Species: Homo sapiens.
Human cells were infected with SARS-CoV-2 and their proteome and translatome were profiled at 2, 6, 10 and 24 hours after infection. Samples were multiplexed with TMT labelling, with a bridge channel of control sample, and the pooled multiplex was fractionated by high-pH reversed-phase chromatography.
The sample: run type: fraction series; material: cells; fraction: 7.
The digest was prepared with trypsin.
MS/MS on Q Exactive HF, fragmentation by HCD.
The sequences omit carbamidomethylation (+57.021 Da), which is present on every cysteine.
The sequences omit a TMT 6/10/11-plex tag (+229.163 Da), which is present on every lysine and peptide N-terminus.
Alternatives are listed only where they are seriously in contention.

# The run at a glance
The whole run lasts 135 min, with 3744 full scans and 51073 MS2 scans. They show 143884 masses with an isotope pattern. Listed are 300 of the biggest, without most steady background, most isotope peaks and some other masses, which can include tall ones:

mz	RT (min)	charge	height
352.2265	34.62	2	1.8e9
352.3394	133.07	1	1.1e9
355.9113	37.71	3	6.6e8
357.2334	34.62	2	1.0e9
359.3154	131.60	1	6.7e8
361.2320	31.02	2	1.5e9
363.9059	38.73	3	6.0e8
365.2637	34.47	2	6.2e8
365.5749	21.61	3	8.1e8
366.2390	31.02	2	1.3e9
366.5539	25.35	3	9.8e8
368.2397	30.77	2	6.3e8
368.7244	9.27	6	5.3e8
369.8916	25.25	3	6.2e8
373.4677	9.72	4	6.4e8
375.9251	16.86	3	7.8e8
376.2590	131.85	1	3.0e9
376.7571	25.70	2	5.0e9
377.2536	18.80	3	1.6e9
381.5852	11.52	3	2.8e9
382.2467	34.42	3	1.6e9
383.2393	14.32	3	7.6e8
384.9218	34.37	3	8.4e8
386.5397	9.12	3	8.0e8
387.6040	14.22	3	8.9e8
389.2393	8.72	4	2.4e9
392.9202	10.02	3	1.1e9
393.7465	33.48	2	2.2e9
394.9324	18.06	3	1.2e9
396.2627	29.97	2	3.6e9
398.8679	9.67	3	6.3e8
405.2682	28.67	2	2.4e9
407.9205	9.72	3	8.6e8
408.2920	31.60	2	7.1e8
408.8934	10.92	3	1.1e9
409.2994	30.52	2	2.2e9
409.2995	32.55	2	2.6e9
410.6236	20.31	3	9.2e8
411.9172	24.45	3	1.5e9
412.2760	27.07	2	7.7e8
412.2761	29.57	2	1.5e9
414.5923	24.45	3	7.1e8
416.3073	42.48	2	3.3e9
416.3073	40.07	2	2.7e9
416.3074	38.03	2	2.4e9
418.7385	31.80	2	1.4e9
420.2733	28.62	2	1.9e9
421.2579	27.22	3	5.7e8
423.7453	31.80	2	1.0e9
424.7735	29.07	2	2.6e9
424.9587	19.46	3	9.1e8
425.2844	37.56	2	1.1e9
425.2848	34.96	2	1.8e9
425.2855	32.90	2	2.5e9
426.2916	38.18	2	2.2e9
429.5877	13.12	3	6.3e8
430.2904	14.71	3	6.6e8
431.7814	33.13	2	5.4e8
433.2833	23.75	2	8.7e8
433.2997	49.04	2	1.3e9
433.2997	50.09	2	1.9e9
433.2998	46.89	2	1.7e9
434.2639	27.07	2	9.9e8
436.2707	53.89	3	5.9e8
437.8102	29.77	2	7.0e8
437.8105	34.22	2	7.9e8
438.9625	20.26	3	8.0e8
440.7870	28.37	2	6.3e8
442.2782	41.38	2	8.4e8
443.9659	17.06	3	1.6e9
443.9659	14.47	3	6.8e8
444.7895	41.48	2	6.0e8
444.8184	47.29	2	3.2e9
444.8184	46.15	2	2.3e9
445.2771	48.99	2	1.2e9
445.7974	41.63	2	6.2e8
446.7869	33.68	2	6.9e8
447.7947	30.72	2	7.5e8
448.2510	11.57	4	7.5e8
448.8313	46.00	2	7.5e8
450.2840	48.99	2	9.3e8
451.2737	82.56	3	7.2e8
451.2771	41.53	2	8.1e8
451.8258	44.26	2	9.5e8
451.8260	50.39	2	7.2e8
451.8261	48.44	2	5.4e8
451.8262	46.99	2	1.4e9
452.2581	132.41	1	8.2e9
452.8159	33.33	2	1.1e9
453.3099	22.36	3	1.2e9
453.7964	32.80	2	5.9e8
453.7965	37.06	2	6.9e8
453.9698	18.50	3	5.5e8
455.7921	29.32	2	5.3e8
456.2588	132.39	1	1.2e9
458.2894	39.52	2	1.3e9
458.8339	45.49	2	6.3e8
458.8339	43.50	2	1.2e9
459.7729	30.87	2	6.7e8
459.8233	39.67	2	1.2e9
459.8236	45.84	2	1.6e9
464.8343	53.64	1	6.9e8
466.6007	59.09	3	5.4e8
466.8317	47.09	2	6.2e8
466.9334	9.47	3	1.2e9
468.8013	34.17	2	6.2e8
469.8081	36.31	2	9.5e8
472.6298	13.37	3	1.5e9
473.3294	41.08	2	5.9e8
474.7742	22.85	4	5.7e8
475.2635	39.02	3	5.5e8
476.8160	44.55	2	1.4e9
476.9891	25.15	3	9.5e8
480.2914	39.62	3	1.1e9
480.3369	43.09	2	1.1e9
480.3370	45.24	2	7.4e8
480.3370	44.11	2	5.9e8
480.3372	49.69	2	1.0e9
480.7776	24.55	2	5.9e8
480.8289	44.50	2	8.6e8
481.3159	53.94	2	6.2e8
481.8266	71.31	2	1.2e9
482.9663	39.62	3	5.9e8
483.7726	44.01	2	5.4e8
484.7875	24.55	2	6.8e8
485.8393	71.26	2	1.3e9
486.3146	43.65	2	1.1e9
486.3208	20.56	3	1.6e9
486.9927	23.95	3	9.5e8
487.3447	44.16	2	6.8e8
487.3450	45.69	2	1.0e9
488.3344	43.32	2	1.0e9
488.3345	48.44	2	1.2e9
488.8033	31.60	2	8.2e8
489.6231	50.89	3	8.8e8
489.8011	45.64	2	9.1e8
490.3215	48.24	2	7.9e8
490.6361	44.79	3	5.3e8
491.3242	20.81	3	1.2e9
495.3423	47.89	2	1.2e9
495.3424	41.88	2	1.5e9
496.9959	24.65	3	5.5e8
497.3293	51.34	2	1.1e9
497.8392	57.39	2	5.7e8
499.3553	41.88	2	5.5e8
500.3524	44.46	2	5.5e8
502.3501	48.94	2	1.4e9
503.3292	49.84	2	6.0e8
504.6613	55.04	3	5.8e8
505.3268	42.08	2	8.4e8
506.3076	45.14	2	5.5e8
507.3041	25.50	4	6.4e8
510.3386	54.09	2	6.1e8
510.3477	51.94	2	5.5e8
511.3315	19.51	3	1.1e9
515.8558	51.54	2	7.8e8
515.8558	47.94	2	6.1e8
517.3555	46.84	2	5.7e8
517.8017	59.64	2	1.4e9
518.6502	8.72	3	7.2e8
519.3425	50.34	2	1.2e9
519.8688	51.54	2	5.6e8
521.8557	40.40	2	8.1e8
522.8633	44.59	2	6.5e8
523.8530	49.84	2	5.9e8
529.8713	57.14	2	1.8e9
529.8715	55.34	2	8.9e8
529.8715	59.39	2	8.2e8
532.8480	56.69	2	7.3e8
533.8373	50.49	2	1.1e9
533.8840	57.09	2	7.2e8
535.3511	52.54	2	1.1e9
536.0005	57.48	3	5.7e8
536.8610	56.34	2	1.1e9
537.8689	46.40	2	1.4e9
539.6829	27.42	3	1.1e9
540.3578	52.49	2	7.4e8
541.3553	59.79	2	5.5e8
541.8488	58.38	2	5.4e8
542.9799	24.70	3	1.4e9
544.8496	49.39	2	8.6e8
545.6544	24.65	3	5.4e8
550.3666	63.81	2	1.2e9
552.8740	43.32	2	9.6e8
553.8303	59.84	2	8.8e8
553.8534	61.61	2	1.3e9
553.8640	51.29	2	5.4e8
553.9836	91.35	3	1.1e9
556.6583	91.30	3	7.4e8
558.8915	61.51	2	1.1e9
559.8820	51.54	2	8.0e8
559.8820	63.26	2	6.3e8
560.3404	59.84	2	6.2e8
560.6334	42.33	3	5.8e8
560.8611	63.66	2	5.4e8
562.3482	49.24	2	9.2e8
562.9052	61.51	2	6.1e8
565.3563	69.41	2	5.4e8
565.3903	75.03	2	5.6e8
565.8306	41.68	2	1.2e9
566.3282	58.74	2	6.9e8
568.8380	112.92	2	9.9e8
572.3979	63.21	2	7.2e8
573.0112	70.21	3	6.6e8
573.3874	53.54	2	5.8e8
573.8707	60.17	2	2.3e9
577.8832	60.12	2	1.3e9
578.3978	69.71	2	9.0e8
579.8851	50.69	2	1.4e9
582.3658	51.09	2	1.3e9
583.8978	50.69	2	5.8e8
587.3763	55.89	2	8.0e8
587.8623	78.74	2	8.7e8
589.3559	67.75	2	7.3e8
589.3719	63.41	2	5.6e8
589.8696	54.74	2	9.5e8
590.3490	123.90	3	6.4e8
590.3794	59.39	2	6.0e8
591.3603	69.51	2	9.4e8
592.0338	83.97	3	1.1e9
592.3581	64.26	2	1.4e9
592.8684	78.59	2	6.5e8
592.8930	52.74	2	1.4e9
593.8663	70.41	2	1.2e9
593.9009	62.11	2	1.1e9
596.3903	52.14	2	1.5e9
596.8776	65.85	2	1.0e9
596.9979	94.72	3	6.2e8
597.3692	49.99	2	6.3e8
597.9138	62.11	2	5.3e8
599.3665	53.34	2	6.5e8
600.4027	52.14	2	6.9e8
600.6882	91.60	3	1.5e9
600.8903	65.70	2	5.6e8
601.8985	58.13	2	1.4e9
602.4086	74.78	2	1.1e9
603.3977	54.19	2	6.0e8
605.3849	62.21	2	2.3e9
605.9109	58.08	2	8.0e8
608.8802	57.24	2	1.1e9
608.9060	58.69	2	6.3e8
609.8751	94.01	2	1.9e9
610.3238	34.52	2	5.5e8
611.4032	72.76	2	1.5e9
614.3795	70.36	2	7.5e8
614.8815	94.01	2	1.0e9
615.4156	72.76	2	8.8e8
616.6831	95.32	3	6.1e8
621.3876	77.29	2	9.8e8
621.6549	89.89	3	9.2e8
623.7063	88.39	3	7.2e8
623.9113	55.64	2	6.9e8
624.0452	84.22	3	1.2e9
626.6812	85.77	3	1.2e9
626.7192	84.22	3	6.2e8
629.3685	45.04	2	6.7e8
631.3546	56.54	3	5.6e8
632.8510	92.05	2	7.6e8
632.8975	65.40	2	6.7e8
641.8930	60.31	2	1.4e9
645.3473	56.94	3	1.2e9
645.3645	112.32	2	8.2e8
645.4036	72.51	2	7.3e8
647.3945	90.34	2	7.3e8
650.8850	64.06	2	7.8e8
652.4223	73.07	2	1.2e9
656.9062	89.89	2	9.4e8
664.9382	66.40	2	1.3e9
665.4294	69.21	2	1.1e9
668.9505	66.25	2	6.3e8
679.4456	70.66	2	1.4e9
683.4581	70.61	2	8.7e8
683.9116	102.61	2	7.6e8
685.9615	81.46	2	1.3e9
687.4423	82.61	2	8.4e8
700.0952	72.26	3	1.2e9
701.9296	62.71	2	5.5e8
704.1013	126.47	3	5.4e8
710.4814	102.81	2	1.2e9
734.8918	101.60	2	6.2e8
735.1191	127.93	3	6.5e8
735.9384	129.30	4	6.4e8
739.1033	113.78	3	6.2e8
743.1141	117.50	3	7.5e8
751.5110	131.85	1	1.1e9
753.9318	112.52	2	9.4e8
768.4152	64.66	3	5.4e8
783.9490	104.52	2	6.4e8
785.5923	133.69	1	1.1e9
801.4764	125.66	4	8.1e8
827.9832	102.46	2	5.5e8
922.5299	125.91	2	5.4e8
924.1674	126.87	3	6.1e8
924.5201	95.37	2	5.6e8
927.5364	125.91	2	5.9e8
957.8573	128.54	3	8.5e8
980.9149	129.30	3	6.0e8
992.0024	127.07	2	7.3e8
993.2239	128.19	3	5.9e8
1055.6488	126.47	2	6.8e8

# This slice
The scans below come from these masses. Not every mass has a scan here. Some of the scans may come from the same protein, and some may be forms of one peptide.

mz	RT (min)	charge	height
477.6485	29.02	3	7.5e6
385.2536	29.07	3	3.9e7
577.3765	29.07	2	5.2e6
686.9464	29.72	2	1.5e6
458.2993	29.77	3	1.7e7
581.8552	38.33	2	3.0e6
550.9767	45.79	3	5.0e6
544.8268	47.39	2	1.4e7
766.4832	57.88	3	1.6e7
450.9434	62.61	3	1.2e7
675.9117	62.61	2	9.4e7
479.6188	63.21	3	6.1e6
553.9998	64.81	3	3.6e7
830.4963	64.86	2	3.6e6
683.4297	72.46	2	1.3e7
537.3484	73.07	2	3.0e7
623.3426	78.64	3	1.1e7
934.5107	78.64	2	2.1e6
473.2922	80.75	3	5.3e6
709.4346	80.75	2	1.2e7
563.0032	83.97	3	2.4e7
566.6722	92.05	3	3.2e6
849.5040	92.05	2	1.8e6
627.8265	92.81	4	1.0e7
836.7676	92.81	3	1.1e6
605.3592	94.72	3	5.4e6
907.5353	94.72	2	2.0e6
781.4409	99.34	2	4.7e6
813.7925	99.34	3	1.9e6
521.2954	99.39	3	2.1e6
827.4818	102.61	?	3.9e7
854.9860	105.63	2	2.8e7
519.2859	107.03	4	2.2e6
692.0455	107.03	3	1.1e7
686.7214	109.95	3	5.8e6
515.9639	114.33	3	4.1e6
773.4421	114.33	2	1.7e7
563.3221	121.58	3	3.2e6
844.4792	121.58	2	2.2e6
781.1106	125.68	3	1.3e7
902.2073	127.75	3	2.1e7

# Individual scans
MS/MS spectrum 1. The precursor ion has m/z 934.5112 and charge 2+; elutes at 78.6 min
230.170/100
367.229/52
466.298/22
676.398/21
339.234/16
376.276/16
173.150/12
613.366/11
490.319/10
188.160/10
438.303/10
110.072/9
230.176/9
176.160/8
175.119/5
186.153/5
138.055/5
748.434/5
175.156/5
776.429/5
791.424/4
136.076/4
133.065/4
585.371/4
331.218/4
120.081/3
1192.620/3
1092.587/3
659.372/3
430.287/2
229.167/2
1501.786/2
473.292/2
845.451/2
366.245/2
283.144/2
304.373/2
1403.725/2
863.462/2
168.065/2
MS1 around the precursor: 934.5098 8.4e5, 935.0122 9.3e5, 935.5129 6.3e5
Peptide: HVFYSTIDWNK
How sure: firm
Labelled peaks:
110.07: H immonium
120.08: F immonium
136.08: Y immonium
230.17: intact tag
339.23: a1
367.23: b1
376.28: y1
438.30: a2
466.30: b2
473.29: y2-NH3
490.32: y2
585.37: a3
613.37: b3
659.37: y3-NH3
676.40: y3
748.43: a4
776.43: b4
791.42: y4
845.45: b5-H2O
863.46: b5
1092.59: y7
1192.62: b8
1501.79: y10

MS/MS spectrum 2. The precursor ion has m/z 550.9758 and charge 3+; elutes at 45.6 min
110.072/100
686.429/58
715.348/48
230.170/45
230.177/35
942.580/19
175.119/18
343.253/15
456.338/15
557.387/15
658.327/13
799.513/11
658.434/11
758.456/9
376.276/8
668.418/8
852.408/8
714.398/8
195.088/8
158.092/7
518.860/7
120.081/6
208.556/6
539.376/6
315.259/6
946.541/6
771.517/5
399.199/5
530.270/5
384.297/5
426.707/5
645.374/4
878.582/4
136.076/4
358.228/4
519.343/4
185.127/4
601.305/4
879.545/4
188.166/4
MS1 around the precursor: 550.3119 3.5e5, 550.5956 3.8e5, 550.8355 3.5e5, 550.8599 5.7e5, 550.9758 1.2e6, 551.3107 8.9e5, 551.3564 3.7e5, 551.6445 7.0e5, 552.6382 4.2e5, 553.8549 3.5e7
Peptide: LLTEIHGGAGGPSGR
How sure: firm
Labelled peaks:
110.07: H immonium
158.09: y1-NH3
175.12: y1
195.09: int. HG
230.17: intact tag
315.26: a1
343.25: b1
399.20: y4-NH3
426.71: y10 2+
456.34: b2
530.27: y6
539.38: b3-H2O
557.39: b3
601.31: y7
658.33: y8
658.43: a4
668.42: b4-H2O
686.43: b4
715.35: y9
771.52: a5
799.51: b5
852.41: y10

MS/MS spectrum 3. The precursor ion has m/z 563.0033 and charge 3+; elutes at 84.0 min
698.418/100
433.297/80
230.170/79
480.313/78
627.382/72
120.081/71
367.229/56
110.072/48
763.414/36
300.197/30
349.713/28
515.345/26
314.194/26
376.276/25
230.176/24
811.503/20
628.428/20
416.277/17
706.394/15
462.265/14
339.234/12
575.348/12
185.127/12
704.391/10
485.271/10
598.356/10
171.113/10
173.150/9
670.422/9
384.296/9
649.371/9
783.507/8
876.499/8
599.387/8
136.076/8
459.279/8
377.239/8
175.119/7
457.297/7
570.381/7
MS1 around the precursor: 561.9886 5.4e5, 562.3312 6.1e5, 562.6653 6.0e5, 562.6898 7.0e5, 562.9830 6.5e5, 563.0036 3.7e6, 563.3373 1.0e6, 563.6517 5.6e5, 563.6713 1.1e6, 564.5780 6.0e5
Peptide: HLFAILGGSEGK
How sure: firm
Labelled peaks:
110.07: H immonium
120.08: F immonium
171.11: int. LG
185.13: int. AI
230.17: intact tag
314.19: b3 2+
339.23: a1
349.71: b4 2+
367.23: b1
376.28: y1
433.30: y2
480.31: b2
599.39: a3
627.38: b3
649.37: y4
670.42: a4
698.42: b4
706.39: y5
763.41: y6
783.51: a5
811.50: b5
876.50: y7

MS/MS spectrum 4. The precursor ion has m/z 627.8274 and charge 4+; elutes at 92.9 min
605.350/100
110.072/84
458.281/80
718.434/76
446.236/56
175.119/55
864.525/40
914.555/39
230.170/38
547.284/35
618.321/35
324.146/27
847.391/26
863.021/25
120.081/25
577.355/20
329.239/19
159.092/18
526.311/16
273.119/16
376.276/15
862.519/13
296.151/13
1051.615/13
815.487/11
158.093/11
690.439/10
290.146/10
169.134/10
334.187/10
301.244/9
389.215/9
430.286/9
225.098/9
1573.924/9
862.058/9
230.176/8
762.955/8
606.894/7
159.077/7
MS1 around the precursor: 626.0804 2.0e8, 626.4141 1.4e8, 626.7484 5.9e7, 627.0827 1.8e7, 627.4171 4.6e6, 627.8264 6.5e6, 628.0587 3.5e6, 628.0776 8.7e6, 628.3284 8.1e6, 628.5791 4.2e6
Peptide: VEFLPVHWHSSLGGDATGVDR
How sure: firm
Labelled peaks:
110.07: H immonium
120.08: F immonium
158.09: y1-NH3
159.08: int. TG
159.09: W immonium
175.12: y1
225.10: int. HS
230.17: intact tag
273.12: y2-NH3
290.15: y2
296.15: int. HW-CO
301.24: a1
324.15: int. HW
329.24: b1
334.19: int. PVH
389.22: y3
430.29: a2
446.24: y4
458.28: b2
526.31: b7 2+
547.28: y5
577.36: a3
605.35: b3
618.32: y6
690.44: a4
718.43: b4
815.49: b5
847.39: y9
914.56: b6
1051.62: b7

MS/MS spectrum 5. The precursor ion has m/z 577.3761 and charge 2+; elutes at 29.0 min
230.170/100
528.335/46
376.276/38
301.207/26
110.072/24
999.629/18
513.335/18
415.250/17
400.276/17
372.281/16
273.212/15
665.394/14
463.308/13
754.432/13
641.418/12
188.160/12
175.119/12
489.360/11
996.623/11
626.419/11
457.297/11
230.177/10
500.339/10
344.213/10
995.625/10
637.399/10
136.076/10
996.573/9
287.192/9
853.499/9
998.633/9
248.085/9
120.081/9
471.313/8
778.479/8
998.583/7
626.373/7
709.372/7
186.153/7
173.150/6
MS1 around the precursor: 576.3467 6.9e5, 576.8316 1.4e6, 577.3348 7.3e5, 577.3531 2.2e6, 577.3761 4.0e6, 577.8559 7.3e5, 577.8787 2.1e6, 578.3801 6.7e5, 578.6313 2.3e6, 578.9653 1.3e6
Peptide: GLAGHLK
How sure: firm
Labelled peaks:
110.07: H immonium
230.17: intact tag
287.19: b1
372.28: a2
376.28: y1
400.28: b2
471.31: b3
489.36: y2
500.34: a4
528.34: b4
626.42: y3
637.40: a5
665.39: b5
778.48: b6
Probable co-eluting peptide: AVGAYSK, 2+, precursor 577.35. Ions: b3 457.30, y2 463.31, y3 626.37, y5 754.43, y6 853.50

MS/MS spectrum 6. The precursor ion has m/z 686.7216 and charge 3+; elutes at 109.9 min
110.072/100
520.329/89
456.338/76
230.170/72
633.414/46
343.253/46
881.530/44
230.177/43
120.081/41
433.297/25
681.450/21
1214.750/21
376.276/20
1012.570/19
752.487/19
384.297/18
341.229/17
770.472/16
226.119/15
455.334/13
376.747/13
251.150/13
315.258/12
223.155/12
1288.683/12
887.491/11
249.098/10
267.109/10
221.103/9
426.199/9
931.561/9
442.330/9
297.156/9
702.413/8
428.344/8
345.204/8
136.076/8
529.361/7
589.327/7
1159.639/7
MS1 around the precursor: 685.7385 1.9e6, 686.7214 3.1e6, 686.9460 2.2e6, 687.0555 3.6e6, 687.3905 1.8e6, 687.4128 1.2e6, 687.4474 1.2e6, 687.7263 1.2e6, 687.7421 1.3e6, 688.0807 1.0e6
Peptide: LLPQAEMFEHLSGK
How sure: firm
Labelled peaks:
110.07: H immonium
120.08: F immonium
223.16: int. HL-CO
226.12: int. PQ
230.17: intact tag
249.10: int. EH-H2O
251.15: int. HL
267.11: int. EH
297.16: int. PQA
315.26: a1
343.25: b1
376.28: y1
426.20: int. PQAE
428.34: a2
433.30: y2
456.34: b2
520.33: y3
633.41: y4
681.45: b4
752.49: b5
770.47: y5
881.53: b6
1012.57: b7
1159.64: b8
1288.68: b9

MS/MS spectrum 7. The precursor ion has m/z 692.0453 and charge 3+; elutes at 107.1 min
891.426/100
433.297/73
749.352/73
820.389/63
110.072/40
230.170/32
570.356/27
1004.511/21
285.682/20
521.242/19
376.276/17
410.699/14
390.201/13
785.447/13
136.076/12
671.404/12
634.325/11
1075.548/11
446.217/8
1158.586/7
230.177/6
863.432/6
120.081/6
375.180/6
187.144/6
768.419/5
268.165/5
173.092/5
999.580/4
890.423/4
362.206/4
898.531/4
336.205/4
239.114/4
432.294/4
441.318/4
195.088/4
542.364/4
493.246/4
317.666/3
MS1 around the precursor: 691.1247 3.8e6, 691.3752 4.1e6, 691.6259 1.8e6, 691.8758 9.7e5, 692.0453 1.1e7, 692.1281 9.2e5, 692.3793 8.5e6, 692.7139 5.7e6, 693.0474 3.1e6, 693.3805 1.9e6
Peptide: CMLDAALATLNTHGK
How sure: firm
Labelled peaks:
110.07: H immonium
173.09: int. AT
195.09: int. HG
230.17: intact tag
239.11: int. TH
285.68: y3 2+
336.21: y4 2+
362.21: a1
376.28: y1
390.20: b1
433.30: y2
493.25: a2
521.24: b2
570.36: y3
634.33: b3
671.40: y4
749.35: b4
768.42: y5-NH3
785.45: y5
820.39: b5
863.43: a6
891.43: b6
898.53: y6
999.58: y7
1004.51: b7
1075.55: b8
1158.59: b9-H2O

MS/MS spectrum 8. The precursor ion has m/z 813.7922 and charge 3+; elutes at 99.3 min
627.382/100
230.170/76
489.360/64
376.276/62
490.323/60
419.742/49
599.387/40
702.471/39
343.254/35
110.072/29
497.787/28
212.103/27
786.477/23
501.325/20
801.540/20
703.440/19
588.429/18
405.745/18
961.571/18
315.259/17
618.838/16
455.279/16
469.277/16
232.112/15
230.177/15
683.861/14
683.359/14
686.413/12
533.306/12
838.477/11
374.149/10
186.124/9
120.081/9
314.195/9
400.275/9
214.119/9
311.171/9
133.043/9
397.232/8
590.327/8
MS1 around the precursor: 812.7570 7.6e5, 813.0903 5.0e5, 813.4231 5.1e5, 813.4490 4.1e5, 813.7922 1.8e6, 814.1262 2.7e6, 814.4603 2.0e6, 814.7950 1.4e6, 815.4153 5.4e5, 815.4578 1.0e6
Peptide: IFHPNVGANGEICVNVLK
How sure: firm
Labelled peaks:
110.07: H immonium
120.08: F immonium
133.04: C(cam) immonium
186.12: int. NV-CO
212.10: int. PN
214.12: int. NV
230.17: intact tag
311.17: int. PNV
314.20: b3 2+
315.26: a1
343.25: b1
374.15: int. CVN
376.28: y1
419.74: b5 2+
469.28: b6 2+
489.36: y2
490.32: b2
497.79: b7 2+
533.31: b8 2+
588.43: y3
590.33: b9 2+
599.39: a3
618.84: b10 2+
627.38: b3
683.36: b11 2+
683.86: b11 2+ M+1
702.47: y4
801.54: y5
838.48: b5
961.57: y6

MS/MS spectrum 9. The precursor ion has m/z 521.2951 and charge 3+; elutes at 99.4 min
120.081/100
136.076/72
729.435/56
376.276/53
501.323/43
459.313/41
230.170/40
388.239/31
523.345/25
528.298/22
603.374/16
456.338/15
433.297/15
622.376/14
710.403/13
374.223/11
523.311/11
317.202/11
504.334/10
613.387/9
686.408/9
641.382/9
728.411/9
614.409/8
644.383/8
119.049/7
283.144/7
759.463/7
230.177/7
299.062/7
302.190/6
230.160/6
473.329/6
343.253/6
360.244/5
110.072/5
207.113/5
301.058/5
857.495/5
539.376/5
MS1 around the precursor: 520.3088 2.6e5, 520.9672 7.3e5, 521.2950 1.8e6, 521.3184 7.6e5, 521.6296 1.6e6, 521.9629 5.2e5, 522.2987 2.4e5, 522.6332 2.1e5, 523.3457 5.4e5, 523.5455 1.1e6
Peptide: SALLDFYM(ox)K
How sure: firm
Labelled peaks:
120.08: F immonium
136.08: Y immonium
230.17: intact tag
317.20: b1
360.24: a2
376.28: y1
388.24: b2
459.31: y2-CH4SO
473.33: a3
501.32: b3
523.31: y2
614.41: b4
622.38: y3-CH4SO
729.44: b5

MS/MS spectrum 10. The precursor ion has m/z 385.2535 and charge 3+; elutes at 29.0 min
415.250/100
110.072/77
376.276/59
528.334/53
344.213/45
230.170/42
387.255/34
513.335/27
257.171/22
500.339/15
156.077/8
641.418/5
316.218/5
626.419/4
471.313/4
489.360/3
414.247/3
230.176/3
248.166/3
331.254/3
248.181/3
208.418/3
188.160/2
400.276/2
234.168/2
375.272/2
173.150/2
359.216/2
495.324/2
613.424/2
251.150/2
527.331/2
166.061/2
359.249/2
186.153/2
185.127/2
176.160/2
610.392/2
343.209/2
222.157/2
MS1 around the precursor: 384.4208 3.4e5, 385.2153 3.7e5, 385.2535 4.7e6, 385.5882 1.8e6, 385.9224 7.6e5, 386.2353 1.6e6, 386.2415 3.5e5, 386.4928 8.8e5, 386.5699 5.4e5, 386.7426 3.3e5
The same neutral mass as scan 5, at another charge and at about the same time. Recurring here: that scan's b2, b3, b4, y1, y2 and y3.
Peptide: GLAGHLK
How sure: good
Labelled peaks:
110.07: H immonium
230.17: intact tag
359.25: y1-NH3
376.28: y1
400.28: b2
471.31: b3
489.36: y2
500.34: a4
528.33: b4
626.42: y3

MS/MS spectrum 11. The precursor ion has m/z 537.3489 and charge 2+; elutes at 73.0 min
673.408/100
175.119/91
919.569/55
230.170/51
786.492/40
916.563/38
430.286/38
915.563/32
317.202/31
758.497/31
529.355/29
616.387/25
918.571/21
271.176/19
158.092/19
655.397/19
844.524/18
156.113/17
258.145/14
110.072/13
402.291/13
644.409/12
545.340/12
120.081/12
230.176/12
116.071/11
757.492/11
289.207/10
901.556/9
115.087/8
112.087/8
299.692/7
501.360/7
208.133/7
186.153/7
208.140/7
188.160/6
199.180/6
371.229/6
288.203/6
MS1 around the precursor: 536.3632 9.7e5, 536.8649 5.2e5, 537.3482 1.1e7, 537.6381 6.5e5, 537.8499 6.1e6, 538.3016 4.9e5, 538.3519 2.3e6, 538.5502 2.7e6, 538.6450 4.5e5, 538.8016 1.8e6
Peptide: SLVSGLIR
How sure: firm
Labelled peaks:
112.09: R-NH3 immonium
158.09: y1-NH3
175.12: y1
230.17: intact tag
258.15: int. SGL
271.18: y2-NH3
288.20: y2
289.21: a1
317.20: b1
371.23: int. SGLI
402.29: a2
430.29: b2
501.36: a3
529.36: b3
545.34: y5
616.39: b4
644.41: y6
655.40: b5-H2O
673.41: b5
757.49: y7
758.50: a6
786.49: b6

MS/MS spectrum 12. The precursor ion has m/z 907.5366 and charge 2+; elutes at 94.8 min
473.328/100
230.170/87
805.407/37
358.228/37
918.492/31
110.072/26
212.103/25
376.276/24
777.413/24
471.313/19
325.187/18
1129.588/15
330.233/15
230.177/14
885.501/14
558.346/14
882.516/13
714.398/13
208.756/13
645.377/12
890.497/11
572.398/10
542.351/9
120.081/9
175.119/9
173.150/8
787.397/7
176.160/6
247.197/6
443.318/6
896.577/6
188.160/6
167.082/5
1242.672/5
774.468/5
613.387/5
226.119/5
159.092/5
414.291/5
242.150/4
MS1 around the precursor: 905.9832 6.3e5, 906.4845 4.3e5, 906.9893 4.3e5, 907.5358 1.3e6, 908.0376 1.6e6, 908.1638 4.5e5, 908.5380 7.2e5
Peptide: QLSSCLPNIVPK
How sure: firm
Labelled peaks:
212.10: int. PN
230.17: intact tag
325.19: int. LPN
330.23: a1
358.23: b1
376.28: y1
443.32: a2
471.31: b2
473.33: y2
558.35: b3
572.40: y3
645.38: b4
777.41: a5
787.40: b5-H2O
805.41: b5
890.50: a6
896.58: y6
918.49: b6
1129.59: b8
1242.67: b9

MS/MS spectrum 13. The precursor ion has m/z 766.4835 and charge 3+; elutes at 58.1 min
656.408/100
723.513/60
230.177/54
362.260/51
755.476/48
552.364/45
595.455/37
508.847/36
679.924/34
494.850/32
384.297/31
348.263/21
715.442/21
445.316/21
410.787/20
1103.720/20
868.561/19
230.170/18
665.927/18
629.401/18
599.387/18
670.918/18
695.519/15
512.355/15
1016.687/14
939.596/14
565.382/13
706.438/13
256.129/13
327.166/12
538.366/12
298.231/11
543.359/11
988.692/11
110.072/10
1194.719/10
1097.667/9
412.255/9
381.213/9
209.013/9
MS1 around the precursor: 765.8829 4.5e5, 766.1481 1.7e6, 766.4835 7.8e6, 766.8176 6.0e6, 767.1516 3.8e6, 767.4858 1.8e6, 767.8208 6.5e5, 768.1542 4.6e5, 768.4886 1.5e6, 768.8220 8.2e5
Peptide: not identified

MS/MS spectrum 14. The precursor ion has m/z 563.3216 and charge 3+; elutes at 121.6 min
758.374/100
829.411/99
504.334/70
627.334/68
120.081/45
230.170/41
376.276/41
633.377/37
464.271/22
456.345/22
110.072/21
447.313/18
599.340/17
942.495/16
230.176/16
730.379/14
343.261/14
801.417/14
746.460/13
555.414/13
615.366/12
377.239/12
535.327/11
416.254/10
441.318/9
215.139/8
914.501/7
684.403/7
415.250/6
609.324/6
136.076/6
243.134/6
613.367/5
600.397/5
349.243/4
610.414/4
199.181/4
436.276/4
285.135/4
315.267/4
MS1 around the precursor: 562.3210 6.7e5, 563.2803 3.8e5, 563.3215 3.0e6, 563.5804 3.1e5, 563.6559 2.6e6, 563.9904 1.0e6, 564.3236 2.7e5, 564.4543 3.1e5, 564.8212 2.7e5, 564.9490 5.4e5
Peptide: FSYMAIIEGAK
How sure: firm
Labelled peaks:
120.08: F immonium
136.08: Y immonium
215.14: int. IE-CO
230.17: intact tag
243.13: int. IE
349.24: a1
376.28: y1
377.24: b1
436.28: a2
447.31: y2
464.27: b2
504.33: y3
599.34: a3
609.32: b3-H2O
615.37: y4-H2O
627.33: b3
633.38: y4
730.38: a4
746.46: y5
758.37: b4
801.42: a5
829.41: b5
914.50: a6
942.50: b6

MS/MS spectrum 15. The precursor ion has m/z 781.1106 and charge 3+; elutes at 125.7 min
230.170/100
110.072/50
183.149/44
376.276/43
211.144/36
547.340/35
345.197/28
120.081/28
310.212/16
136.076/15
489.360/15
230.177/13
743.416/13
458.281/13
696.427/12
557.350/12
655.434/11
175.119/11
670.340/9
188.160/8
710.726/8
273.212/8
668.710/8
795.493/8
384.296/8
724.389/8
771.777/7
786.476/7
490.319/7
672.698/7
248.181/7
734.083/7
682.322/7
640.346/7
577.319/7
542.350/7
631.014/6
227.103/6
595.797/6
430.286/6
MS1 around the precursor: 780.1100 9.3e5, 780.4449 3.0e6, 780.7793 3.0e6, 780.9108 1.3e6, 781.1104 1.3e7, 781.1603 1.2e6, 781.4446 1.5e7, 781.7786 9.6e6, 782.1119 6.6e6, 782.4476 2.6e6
Peptide: none found

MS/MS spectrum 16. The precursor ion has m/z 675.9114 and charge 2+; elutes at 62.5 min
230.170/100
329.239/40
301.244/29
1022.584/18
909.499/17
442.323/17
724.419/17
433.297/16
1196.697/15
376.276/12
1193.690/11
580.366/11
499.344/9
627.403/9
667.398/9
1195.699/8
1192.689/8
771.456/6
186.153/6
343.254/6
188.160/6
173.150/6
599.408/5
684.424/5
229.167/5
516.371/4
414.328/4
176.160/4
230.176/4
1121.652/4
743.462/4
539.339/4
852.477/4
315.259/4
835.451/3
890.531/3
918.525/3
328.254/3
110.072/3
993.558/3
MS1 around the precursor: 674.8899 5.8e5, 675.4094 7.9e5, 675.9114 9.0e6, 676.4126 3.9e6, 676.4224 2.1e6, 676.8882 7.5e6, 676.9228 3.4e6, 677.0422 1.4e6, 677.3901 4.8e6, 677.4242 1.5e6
Peptide: VLGQGSFGK
How sure: firm
Labelled peaks:
230.17: intact tag
301.24: a1
329.24: b1
376.28: y1
414.33: a2
433.30: y2
442.32: b2
499.34: b3
580.37: y3
599.41: a4
627.40: b4
667.40: y4
684.42: b5
724.42: y5
743.46: a6
771.46: b6
835.45: y6-NH3
852.48: y6
890.53: a7
909.50: y7
918.53: b7
1022.58: y8

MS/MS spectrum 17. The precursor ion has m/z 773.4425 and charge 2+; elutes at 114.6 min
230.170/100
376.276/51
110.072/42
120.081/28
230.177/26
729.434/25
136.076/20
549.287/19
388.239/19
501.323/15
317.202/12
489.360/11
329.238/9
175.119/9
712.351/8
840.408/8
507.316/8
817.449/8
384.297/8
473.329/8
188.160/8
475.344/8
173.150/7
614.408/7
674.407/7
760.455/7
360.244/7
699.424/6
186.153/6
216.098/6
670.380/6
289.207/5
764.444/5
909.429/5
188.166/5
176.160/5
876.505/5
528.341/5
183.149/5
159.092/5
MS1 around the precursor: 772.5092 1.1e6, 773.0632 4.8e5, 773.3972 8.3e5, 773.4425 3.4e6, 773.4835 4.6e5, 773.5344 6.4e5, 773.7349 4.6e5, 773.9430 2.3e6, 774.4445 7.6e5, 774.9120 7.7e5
Against scan 9, the neutral mass is about 15.99 Da lighter. Shared peaks include that scan's b1, b2, b3, b4, b5 and y1. Shifted by that mass: scan 9's y2 to 507.32.
Peptide: SALLDFYMK
How sure: firm
Labelled peaks:
120.08: F immonium
136.08: Y immonium
230.17: intact tag
289.21: a1
317.20: b1
360.24: a2
376.28: y1
388.24: b2
473.33: a3
501.32: b3
507.32: y2
614.41: b4
670.38: y3
729.43: b5
817.45: y4
876.51: b6

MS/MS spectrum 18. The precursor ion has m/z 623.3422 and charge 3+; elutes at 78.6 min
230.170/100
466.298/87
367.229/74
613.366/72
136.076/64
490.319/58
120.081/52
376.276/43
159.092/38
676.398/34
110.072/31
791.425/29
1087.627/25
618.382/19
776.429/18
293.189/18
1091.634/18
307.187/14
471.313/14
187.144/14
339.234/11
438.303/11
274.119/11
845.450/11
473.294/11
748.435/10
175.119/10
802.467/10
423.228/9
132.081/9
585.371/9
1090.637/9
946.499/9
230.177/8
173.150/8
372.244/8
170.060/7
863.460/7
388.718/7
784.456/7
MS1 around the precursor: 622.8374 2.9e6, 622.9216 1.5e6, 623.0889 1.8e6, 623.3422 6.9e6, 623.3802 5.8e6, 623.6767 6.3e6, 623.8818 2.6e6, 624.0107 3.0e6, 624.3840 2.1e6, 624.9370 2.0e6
Same neutral mass as scan 1, at another charge and at about the same time. The peaks in common include that scan's b2, b3, b4, b5, y1, y2, y3 and y4.
Peptide: HVFYSTIDWNK
How sure: firm
Labelled peaks:
110.07: H immonium
120.08: F immonium
136.08: Y immonium
159.09: W immonium
230.17: intact tag
307.19: b3 2+
339.23: a1
367.23: b1
376.28: y1
388.72: b4 2+
423.23: b5-H2O 2+
438.30: a2
466.30: b2
473.29: y2-NH3
490.32: y2
585.37: a3
613.37: b3
676.40: y3
748.44: a4
776.43: b4
791.43: y4
845.45: b5-H2O
863.46: b5
946.50: b6-H2O

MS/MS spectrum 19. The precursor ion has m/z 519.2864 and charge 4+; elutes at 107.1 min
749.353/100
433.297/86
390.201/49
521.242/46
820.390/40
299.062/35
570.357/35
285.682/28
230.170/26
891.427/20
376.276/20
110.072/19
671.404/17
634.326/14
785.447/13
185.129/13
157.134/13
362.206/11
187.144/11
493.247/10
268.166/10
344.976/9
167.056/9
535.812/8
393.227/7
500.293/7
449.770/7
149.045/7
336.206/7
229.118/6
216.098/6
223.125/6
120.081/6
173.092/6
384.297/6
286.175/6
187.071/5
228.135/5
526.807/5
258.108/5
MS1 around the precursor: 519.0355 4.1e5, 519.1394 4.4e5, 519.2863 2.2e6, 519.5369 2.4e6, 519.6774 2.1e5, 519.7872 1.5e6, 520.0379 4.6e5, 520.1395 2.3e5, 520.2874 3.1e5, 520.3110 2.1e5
The same neutral mass as scan 7, in a different charge state and at about the same time. Shared peaks include scan 7's b6, y1, y2, y3, y3 2+, y4, y4 2+ and y5.
Peptide: CMLDAALATLNTHGK
How sure: firm
Labelled peaks:
110.07: H immonium
157.13: int. AL-CO
173.09: int. AT
185.13: int. AL
187.07: int. DA
216.10: int. NT
228.14: int. LN
229.12: int. LD
230.17: intact tag
258.11: int. DAA
268.17: int. LAT-H2O
285.68: y3 2+
286.18: int. LAT
336.21: y4 2+
362.21: a1
376.28: y1
390.20: b1
393.23: y5 2+
433.30: y2
449.77: y6 2+
493.25: a2
500.29: y7 2+
521.24: b2
526.81: y8-H2O 2+
535.81: y8 2+
570.36: y3
634.33: b3
671.40: y4
749.35: b4
785.45: y5
820.39: b5
891.43: b6

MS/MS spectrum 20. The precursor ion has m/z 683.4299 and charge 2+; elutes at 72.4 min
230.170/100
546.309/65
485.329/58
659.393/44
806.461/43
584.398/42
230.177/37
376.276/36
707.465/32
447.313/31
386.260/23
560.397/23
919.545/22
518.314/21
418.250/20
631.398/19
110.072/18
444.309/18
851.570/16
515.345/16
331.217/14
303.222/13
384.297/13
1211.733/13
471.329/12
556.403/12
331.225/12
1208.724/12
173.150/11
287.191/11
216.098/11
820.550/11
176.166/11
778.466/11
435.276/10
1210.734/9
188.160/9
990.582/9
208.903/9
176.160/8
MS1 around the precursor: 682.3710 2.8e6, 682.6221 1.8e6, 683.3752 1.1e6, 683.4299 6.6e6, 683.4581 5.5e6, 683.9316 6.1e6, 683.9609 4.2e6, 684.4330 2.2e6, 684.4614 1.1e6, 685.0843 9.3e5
Peptide: TSQIFLAK
How sure: firm
Labelled peaks:
216.10: int. SQ
230.17: intact tag
303.22: a1
331.22: b1
376.28: y1
418.25: b2
447.31: y2
546.31: b3
560.40: y3
631.40: a4
659.39: b4
707.47: y4
778.47: a5
806.46: b5
820.55: y5
919.55: b6
990.58: b7

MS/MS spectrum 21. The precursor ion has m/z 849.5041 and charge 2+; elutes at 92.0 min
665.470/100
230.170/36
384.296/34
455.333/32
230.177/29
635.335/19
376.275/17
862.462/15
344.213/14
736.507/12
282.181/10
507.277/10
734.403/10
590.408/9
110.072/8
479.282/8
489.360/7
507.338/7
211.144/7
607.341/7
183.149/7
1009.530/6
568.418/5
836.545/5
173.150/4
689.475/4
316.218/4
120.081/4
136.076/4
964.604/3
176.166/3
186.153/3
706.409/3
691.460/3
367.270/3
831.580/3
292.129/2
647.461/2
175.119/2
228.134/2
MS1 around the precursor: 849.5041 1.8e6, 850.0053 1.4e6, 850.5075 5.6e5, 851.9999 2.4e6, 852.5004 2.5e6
Peptide: NYQVQFVTLK
How sure: firm
Labelled peaks:
120.08: F immonium
136.08: Y immonium
230.17: intact tag
316.22: a1
344.21: b1
376.28: y1
479.28: a2
489.36: y2
507.28: b2
590.41: y3
607.34: a3
635.34: b3
689.48: y4
706.41: a4
734.40: b4
836.55: y5
862.46: b5
964.60: y6
1009.53: b6

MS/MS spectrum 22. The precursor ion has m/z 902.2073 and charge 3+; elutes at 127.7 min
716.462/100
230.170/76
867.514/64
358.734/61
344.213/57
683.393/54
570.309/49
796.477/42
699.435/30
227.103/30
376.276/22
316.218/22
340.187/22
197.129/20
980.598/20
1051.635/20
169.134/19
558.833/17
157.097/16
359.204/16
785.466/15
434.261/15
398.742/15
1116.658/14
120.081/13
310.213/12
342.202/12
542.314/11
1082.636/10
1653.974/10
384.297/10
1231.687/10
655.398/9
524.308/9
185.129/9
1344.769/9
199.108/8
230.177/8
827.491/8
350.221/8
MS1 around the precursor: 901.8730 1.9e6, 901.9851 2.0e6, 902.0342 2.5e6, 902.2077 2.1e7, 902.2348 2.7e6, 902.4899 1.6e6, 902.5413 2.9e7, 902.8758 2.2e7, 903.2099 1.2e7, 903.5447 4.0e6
Peptide: NPEILAIAPVLLDALTDPSRK
How sure: firm
Labelled peaks:
169.13: int. PV-CO
185.13: int. LA
197.13: int. PV
199.11: int. PE-CO
227.10: int. PE
230.17: intact tag
310.21: int. PVL
316.22: a1
340.19: int. PEI
342.20: int. LLD
344.21: b1
350.22: y4-NH3 2+
358.73: y4 2+
376.28: y1
524.31: int. PEILA
542.31: a3
558.83: y8 2+
570.31: b3
655.40: a4
683.39: b4
699.44: y4-NH3
716.46: y4
796.48: b5
827.49: y13 2+
867.51: b6
980.60: b7
1051.64: b8
1116.66: y8
1231.69: y9
1344.77: y10
1653.97: y13

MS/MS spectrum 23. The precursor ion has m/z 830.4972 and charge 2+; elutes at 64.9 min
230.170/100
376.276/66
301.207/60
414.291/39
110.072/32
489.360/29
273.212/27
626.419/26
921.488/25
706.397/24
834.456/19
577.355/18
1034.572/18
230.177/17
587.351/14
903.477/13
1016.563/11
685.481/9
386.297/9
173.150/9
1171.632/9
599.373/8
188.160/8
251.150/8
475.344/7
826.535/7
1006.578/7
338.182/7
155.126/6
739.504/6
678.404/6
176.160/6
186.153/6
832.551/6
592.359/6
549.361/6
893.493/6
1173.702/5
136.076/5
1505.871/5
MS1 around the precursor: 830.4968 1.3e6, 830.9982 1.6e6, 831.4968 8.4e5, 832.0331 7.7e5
Peptide: ALYEQSLHIK
How sure: firm
Labelled peaks:
110.07: H immonium
136.08: Y immonium
230.17: intact tag
251.15: int. LH
273.21: a1
301.21: b1
338.18: int. SLH
376.28: y1
386.30: a2
414.29: b2
489.36: y2
549.36: a3
577.36: b3
626.42: y3
678.40: a4
706.40: b4
739.50: y4
826.54: y5
834.46: b5
893.49: a6
903.48: b6-H2O
921.49: b6
1006.58: a7
1016.56: b7-H2O
1034.57: b7
1171.63: b8

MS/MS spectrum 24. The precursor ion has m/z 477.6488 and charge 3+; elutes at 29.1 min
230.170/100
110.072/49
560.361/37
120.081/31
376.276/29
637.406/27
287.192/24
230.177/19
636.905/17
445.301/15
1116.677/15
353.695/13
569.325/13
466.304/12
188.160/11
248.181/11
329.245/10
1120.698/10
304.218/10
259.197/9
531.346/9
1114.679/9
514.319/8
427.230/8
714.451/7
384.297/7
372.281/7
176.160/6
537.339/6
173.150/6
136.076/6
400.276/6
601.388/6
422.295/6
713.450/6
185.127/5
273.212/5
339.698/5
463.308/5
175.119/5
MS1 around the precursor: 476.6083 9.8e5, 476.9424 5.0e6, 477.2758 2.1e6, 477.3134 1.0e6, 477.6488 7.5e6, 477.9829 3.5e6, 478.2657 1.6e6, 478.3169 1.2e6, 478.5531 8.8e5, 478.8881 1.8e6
Peptide: GLNKPSK
How sure: firm
Labelled peaks:
230.17: intact tag
259.20: a1
287.19: b1
372.28: a2
376.28: y1
400.28: b2
445.30: y2-H2O
463.31: y2
514.32: b3
560.36: y3

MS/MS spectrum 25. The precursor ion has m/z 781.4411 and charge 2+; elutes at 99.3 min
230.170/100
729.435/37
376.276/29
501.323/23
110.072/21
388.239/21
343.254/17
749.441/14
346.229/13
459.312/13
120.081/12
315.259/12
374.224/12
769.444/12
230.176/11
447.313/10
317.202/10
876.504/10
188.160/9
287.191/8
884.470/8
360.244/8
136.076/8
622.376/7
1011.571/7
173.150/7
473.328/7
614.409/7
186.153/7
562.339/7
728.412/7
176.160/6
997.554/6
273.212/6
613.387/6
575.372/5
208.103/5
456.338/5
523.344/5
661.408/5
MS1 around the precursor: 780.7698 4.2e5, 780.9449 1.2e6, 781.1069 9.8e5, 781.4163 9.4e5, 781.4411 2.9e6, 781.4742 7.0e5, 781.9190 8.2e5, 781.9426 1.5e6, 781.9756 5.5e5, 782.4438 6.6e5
The same neutral mass as scan 9, in a different charge state and at about the same time. The peaks in common include that scan's b1, b2, b3, b4, b5 and y1.
Peptide: SALLDFYM(ox)K
How sure: firm
Labelled peaks:
120.08: F immonium
136.08: Y immonium
230.17: intact tag
317.20: b1
360.24: a2
376.28: y1
388.24: b2
459.31: y2-CH4SO
473.33: a3
501.32: b3
614.41: b4
622.38: y3-CH4SO
729.44: b5
749.44: precursor-CH4SO 2+
769.44: y4-CH4SO
876.50: b6
884.47: y5-CH4SO
997.55: y6-CH4SO

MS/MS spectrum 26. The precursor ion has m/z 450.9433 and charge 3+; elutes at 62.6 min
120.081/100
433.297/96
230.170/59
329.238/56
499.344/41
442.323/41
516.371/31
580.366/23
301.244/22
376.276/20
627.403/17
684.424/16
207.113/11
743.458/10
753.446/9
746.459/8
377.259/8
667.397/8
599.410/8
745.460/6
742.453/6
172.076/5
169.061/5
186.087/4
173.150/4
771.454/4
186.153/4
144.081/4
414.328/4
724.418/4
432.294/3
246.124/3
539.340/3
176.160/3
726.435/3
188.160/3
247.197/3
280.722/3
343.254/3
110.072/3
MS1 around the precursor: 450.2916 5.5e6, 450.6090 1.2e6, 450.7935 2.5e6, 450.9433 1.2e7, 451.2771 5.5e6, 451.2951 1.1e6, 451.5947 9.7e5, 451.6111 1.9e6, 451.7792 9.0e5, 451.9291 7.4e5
Same neutral mass as scan 16, in a different charge state and at about the same time. The peaks in common include scan 16's b4, b5, b6, y1, y2, y3, y4 and y5.
Peptide: VLGQGSFGK
How sure: firm
Labelled peaks:
120.08: F immonium
186.09: int. GQ
230.17: intact tag
301.24: a1
329.24: b1
376.28: y1
414.33: a2
433.30: y2
442.32: b2
499.34: b3
580.37: y3
599.41: a4
627.40: b4
667.40: y4
684.42: b5
724.42: y5
743.46: a6
753.45: b6-H2O
771.45: b6

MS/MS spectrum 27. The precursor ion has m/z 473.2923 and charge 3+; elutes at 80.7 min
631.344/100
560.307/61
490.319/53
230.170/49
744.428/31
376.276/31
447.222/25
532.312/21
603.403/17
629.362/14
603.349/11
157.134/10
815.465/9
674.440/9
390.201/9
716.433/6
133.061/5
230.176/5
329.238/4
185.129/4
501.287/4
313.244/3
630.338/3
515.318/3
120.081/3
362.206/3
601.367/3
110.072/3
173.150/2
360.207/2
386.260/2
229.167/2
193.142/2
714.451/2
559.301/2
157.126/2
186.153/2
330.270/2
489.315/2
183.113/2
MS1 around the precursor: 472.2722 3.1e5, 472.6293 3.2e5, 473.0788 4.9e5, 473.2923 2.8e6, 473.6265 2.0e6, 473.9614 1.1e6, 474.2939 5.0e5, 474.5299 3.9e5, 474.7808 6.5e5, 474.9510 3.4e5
Peptide: CGLALALNK
How sure: firm
Labelled peaks:
157.13: int. LA-CO
185.13: int. LA
230.17: intact tag
362.21: a1
376.28: y1
390.20: b1
447.22: b2
490.32: y2
532.31: a3
560.31: b3
603.35: a4
603.40: y3
631.34: b4
674.44: y4
716.43: a5
744.43: b5
815.47: b6

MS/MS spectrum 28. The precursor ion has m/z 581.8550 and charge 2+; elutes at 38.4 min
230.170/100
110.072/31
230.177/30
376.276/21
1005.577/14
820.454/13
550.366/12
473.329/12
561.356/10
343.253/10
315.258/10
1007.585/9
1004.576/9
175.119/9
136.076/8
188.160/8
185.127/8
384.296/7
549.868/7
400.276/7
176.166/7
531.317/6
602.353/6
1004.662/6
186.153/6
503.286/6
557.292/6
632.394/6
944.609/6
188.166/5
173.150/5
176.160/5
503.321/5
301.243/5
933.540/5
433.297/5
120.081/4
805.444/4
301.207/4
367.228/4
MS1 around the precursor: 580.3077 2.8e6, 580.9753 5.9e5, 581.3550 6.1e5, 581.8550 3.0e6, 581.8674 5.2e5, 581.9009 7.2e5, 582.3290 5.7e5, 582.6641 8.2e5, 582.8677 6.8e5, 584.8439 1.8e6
Peptide: LGMAGQK
How sure: firm
Labelled peaks:
230.17: intact tag
315.26: a1
343.25: b1
376.28: y1
400.28: b2
503.32: a3
531.32: b3
561.36: y3
602.35: b4
632.39: y4
820.45: y6

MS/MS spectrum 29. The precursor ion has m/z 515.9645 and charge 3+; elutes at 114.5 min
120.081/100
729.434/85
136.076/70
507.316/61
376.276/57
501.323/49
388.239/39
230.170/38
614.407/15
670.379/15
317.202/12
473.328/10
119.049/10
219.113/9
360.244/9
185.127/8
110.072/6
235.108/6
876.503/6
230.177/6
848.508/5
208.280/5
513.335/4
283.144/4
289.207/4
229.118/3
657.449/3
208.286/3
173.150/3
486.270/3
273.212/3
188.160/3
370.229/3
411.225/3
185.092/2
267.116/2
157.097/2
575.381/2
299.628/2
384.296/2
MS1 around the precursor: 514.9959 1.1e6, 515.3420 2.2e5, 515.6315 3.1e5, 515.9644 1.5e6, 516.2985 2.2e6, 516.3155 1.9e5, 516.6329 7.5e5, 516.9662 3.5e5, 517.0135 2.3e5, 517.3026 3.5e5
Same neutral mass as scan 17, at another charge and at about the same time. Shared peaks include that scan's b2, b3, b4, b5, b6, y1, y2 and y3.
Peptide: SALLDFYMK
How sure: firm
Labelled peaks:
120.08: F immonium
136.08: Y immonium
185.13: int. AL
229.12: int. LD
230.17: intact tag
289.21: a1
317.20: b1
360.24: a2
370.23: b2-H2O
376.28: y1
388.24: b2
473.33: a3
501.32: b3
507.32: y2
614.41: b4
670.38: y3
729.43: b5
848.51: a6
876.50: b6

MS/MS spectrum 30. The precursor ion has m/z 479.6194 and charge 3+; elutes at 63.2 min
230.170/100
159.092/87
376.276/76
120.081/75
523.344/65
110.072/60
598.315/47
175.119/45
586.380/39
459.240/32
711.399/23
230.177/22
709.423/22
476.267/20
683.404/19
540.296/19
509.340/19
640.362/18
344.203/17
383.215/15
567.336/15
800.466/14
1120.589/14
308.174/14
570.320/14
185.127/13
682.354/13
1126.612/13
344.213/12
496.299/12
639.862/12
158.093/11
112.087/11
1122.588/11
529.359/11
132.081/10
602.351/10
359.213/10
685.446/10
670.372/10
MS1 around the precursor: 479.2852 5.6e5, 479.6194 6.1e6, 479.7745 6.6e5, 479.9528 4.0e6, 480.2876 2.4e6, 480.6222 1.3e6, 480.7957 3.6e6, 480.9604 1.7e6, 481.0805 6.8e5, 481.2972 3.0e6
Peptide: NDRLWFK
How sure: firm
Labelled peaks:
112.09: R-NH3 immonium
120.08: F immonium
159.09: W immonium
230.17: intact tag
308.17: b3 2+
344.21: b1
376.28: y1
459.24: b2
523.34: y2
598.32: b3-NH3
709.42: y3
711.40: b4-NH3

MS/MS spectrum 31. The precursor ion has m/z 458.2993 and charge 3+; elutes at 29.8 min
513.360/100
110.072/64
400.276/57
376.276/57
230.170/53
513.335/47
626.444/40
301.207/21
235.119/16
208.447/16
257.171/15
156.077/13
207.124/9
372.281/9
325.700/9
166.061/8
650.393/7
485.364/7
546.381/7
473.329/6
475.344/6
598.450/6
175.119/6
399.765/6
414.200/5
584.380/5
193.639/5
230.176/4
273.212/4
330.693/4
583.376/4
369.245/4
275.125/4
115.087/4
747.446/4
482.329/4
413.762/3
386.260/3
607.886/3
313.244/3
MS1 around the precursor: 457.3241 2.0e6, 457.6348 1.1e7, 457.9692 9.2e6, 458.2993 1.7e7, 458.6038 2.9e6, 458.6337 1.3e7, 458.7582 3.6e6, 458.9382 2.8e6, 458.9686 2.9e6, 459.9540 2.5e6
Peptide: AVLIPHHK
How sure: firm
Labelled peaks:
110.07: H immonium
207.12: int. PH-CO
230.17: intact tag
235.12: int. PH
257.17: y2 2+
273.21: a1
275.13: int. HH
301.21: b1
325.70: y3 2+
372.28: a2
376.28: y1
400.28: b2
485.36: a3
513.34: y2
513.36: b3
598.45: a4
626.44: b4
650.39: y3
747.45: y4

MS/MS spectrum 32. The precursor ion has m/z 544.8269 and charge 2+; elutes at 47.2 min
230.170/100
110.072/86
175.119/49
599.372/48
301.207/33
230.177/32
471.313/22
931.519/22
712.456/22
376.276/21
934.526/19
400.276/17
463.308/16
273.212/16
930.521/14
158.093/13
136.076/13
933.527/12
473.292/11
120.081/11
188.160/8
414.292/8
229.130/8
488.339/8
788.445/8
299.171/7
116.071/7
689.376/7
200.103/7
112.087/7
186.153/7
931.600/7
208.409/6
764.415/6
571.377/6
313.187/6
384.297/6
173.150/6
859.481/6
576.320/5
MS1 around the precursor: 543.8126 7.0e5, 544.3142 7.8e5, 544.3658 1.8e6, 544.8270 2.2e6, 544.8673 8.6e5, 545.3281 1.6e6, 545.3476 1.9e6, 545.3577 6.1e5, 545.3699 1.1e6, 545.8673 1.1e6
Peptide: AVAQLMAR
How sure: firm
Labelled peaks:
112.09: R-NH3 immonium
158.09: y1-NH3
175.12: y1
229.13: y2-NH3
230.17: intact tag
273.21: a1
299.17: int. VAQ
301.21: b1
313.19: int. AQL
400.28: b2
471.31: b3
571.38: a4
599.37: b4
689.38: y6
712.46: b5
788.45: y7

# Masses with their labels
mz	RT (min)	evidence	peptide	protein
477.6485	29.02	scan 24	GLNKPSK	MACF1
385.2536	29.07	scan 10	GLAGHLK	GCN1
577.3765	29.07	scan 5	GLAGHLK	GCN1
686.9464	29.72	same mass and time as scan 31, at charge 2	AVLIPHHK	SEC23IP
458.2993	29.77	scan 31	AVLIPHHK	SEC23IP
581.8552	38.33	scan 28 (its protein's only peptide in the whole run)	LGMAGQK	PHLPP2 (rests on one peptide)
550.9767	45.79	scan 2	LLTEIHGGAGGPSGR	UBE2S
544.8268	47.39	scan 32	AVAQLMAR	CBR4
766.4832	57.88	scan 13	not assigned	-
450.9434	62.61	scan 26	VLGQGSFGK	RPS6KA1 (or a close relative)
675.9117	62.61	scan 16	VLGQGSFGK	RPS6KA1 (or a close relative)
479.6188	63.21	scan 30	NDRLWFK	COPS2
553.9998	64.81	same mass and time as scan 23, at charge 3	ALYEQSLHIK	COPS2
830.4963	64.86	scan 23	ALYEQSLHIK	COPS2
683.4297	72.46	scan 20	TSQIFLAK	MACF1
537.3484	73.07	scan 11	SLVSGLIR	GCN1
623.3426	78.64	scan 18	HVFYSTIDWNK	RPS6KA1
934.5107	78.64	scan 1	HVFYSTIDWNK	RPS6KA1
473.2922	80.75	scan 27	CGLALALNK	GCN1
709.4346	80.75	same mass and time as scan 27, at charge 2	CGLALALNK	GCN1
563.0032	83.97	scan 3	HLFAILGGSEGK	GCN1
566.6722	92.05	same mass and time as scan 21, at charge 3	NYQVQFVTLK	GTF3C4
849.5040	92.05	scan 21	NYQVQFVTLK	GTF3C4
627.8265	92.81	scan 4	VEFLPVHWHSSLGGDATGVDR	SEC23IP
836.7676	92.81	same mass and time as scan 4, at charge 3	VEFLPVHWHSSLGGDATGVDR	SEC23IP
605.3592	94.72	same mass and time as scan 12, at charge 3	QLSSCLPNIVPK	GCN1
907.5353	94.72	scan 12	QLSSCLPNIVPK	GCN1
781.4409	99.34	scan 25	SALLDFYM(ox)K	GCN1
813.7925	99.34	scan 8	IFHPNVGANGEICVNVLK	UBE2S
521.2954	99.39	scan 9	SALLDFYM(ox)K	GCN1
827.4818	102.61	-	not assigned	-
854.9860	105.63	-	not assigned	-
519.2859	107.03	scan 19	CMLDAALATLNTHGK	GCN1
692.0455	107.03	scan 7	CMLDAALATLNTHGK	GCN1
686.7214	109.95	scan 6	LLPQAEMFEHLSGK	MACF1
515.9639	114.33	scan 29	SALLDFYMK	GCN1
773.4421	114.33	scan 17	SALLDFYMK	GCN1
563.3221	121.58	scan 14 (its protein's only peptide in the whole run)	FSYMAIIEGAK	PTPN2 (rests on one peptide)
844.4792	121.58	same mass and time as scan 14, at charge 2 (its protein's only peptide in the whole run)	FSYMAIIEGAK	PTPN2 (rests on one peptide)
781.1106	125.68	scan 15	not assigned	-
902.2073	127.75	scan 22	NPEILAIAPVLLDALTDPSRK	GCN1

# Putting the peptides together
- Scans 1, 16, 18 and 26: 2 peptides of Ribosomal protein S6 kinase alpha-1 (RPS6KA1, Q15418). These scans cover residues 67-75 and 318-328 of its 735 residues. 1 of the peptides could also come from a close relative.
- Scans 2 and 8: 2 peptides of Ubiquitin-conjugating enzyme E2 S (UBE2S, Q16763). These scans cover residues 83-100 and 150-164 of its 222 residues.
- Scans 3, 5, 7, 9, 10, 11, 12, 17, 19, 22, 25, 27 and 29: 8 peptides of Stalled ribosome sensor GCN1 (GCN1, Q92616). These scans cover residues 221-229, 302-308, 341-352, 1235-1243, 1275-1289, 1531-1542, 1571-1591 and 2192-2199 of its 2671 residues.
- Scans 4 and 31: 2 peptides of SEC23-interacting protein (SEC23IP, Q9Y6Y8). These scans cover residues 495-515 and 843-850 of its 1000 residues.
- Scans 6, 20 and 24: 3 peptides of Microtubule-actin cross-linking factor 1, isoforms 1/2/3/4/5 (MACF1, Q9UPN3). These scans cover residues 1487-1494, 4219-4232 and 7362-7368 of its 7388 residues.
- Scans 23 and 30: 2 peptides of COP9 signalosome complex subunit 2 (COPS2, P61201). These scans cover residues 144-150 and 216-225 of its 443 residues.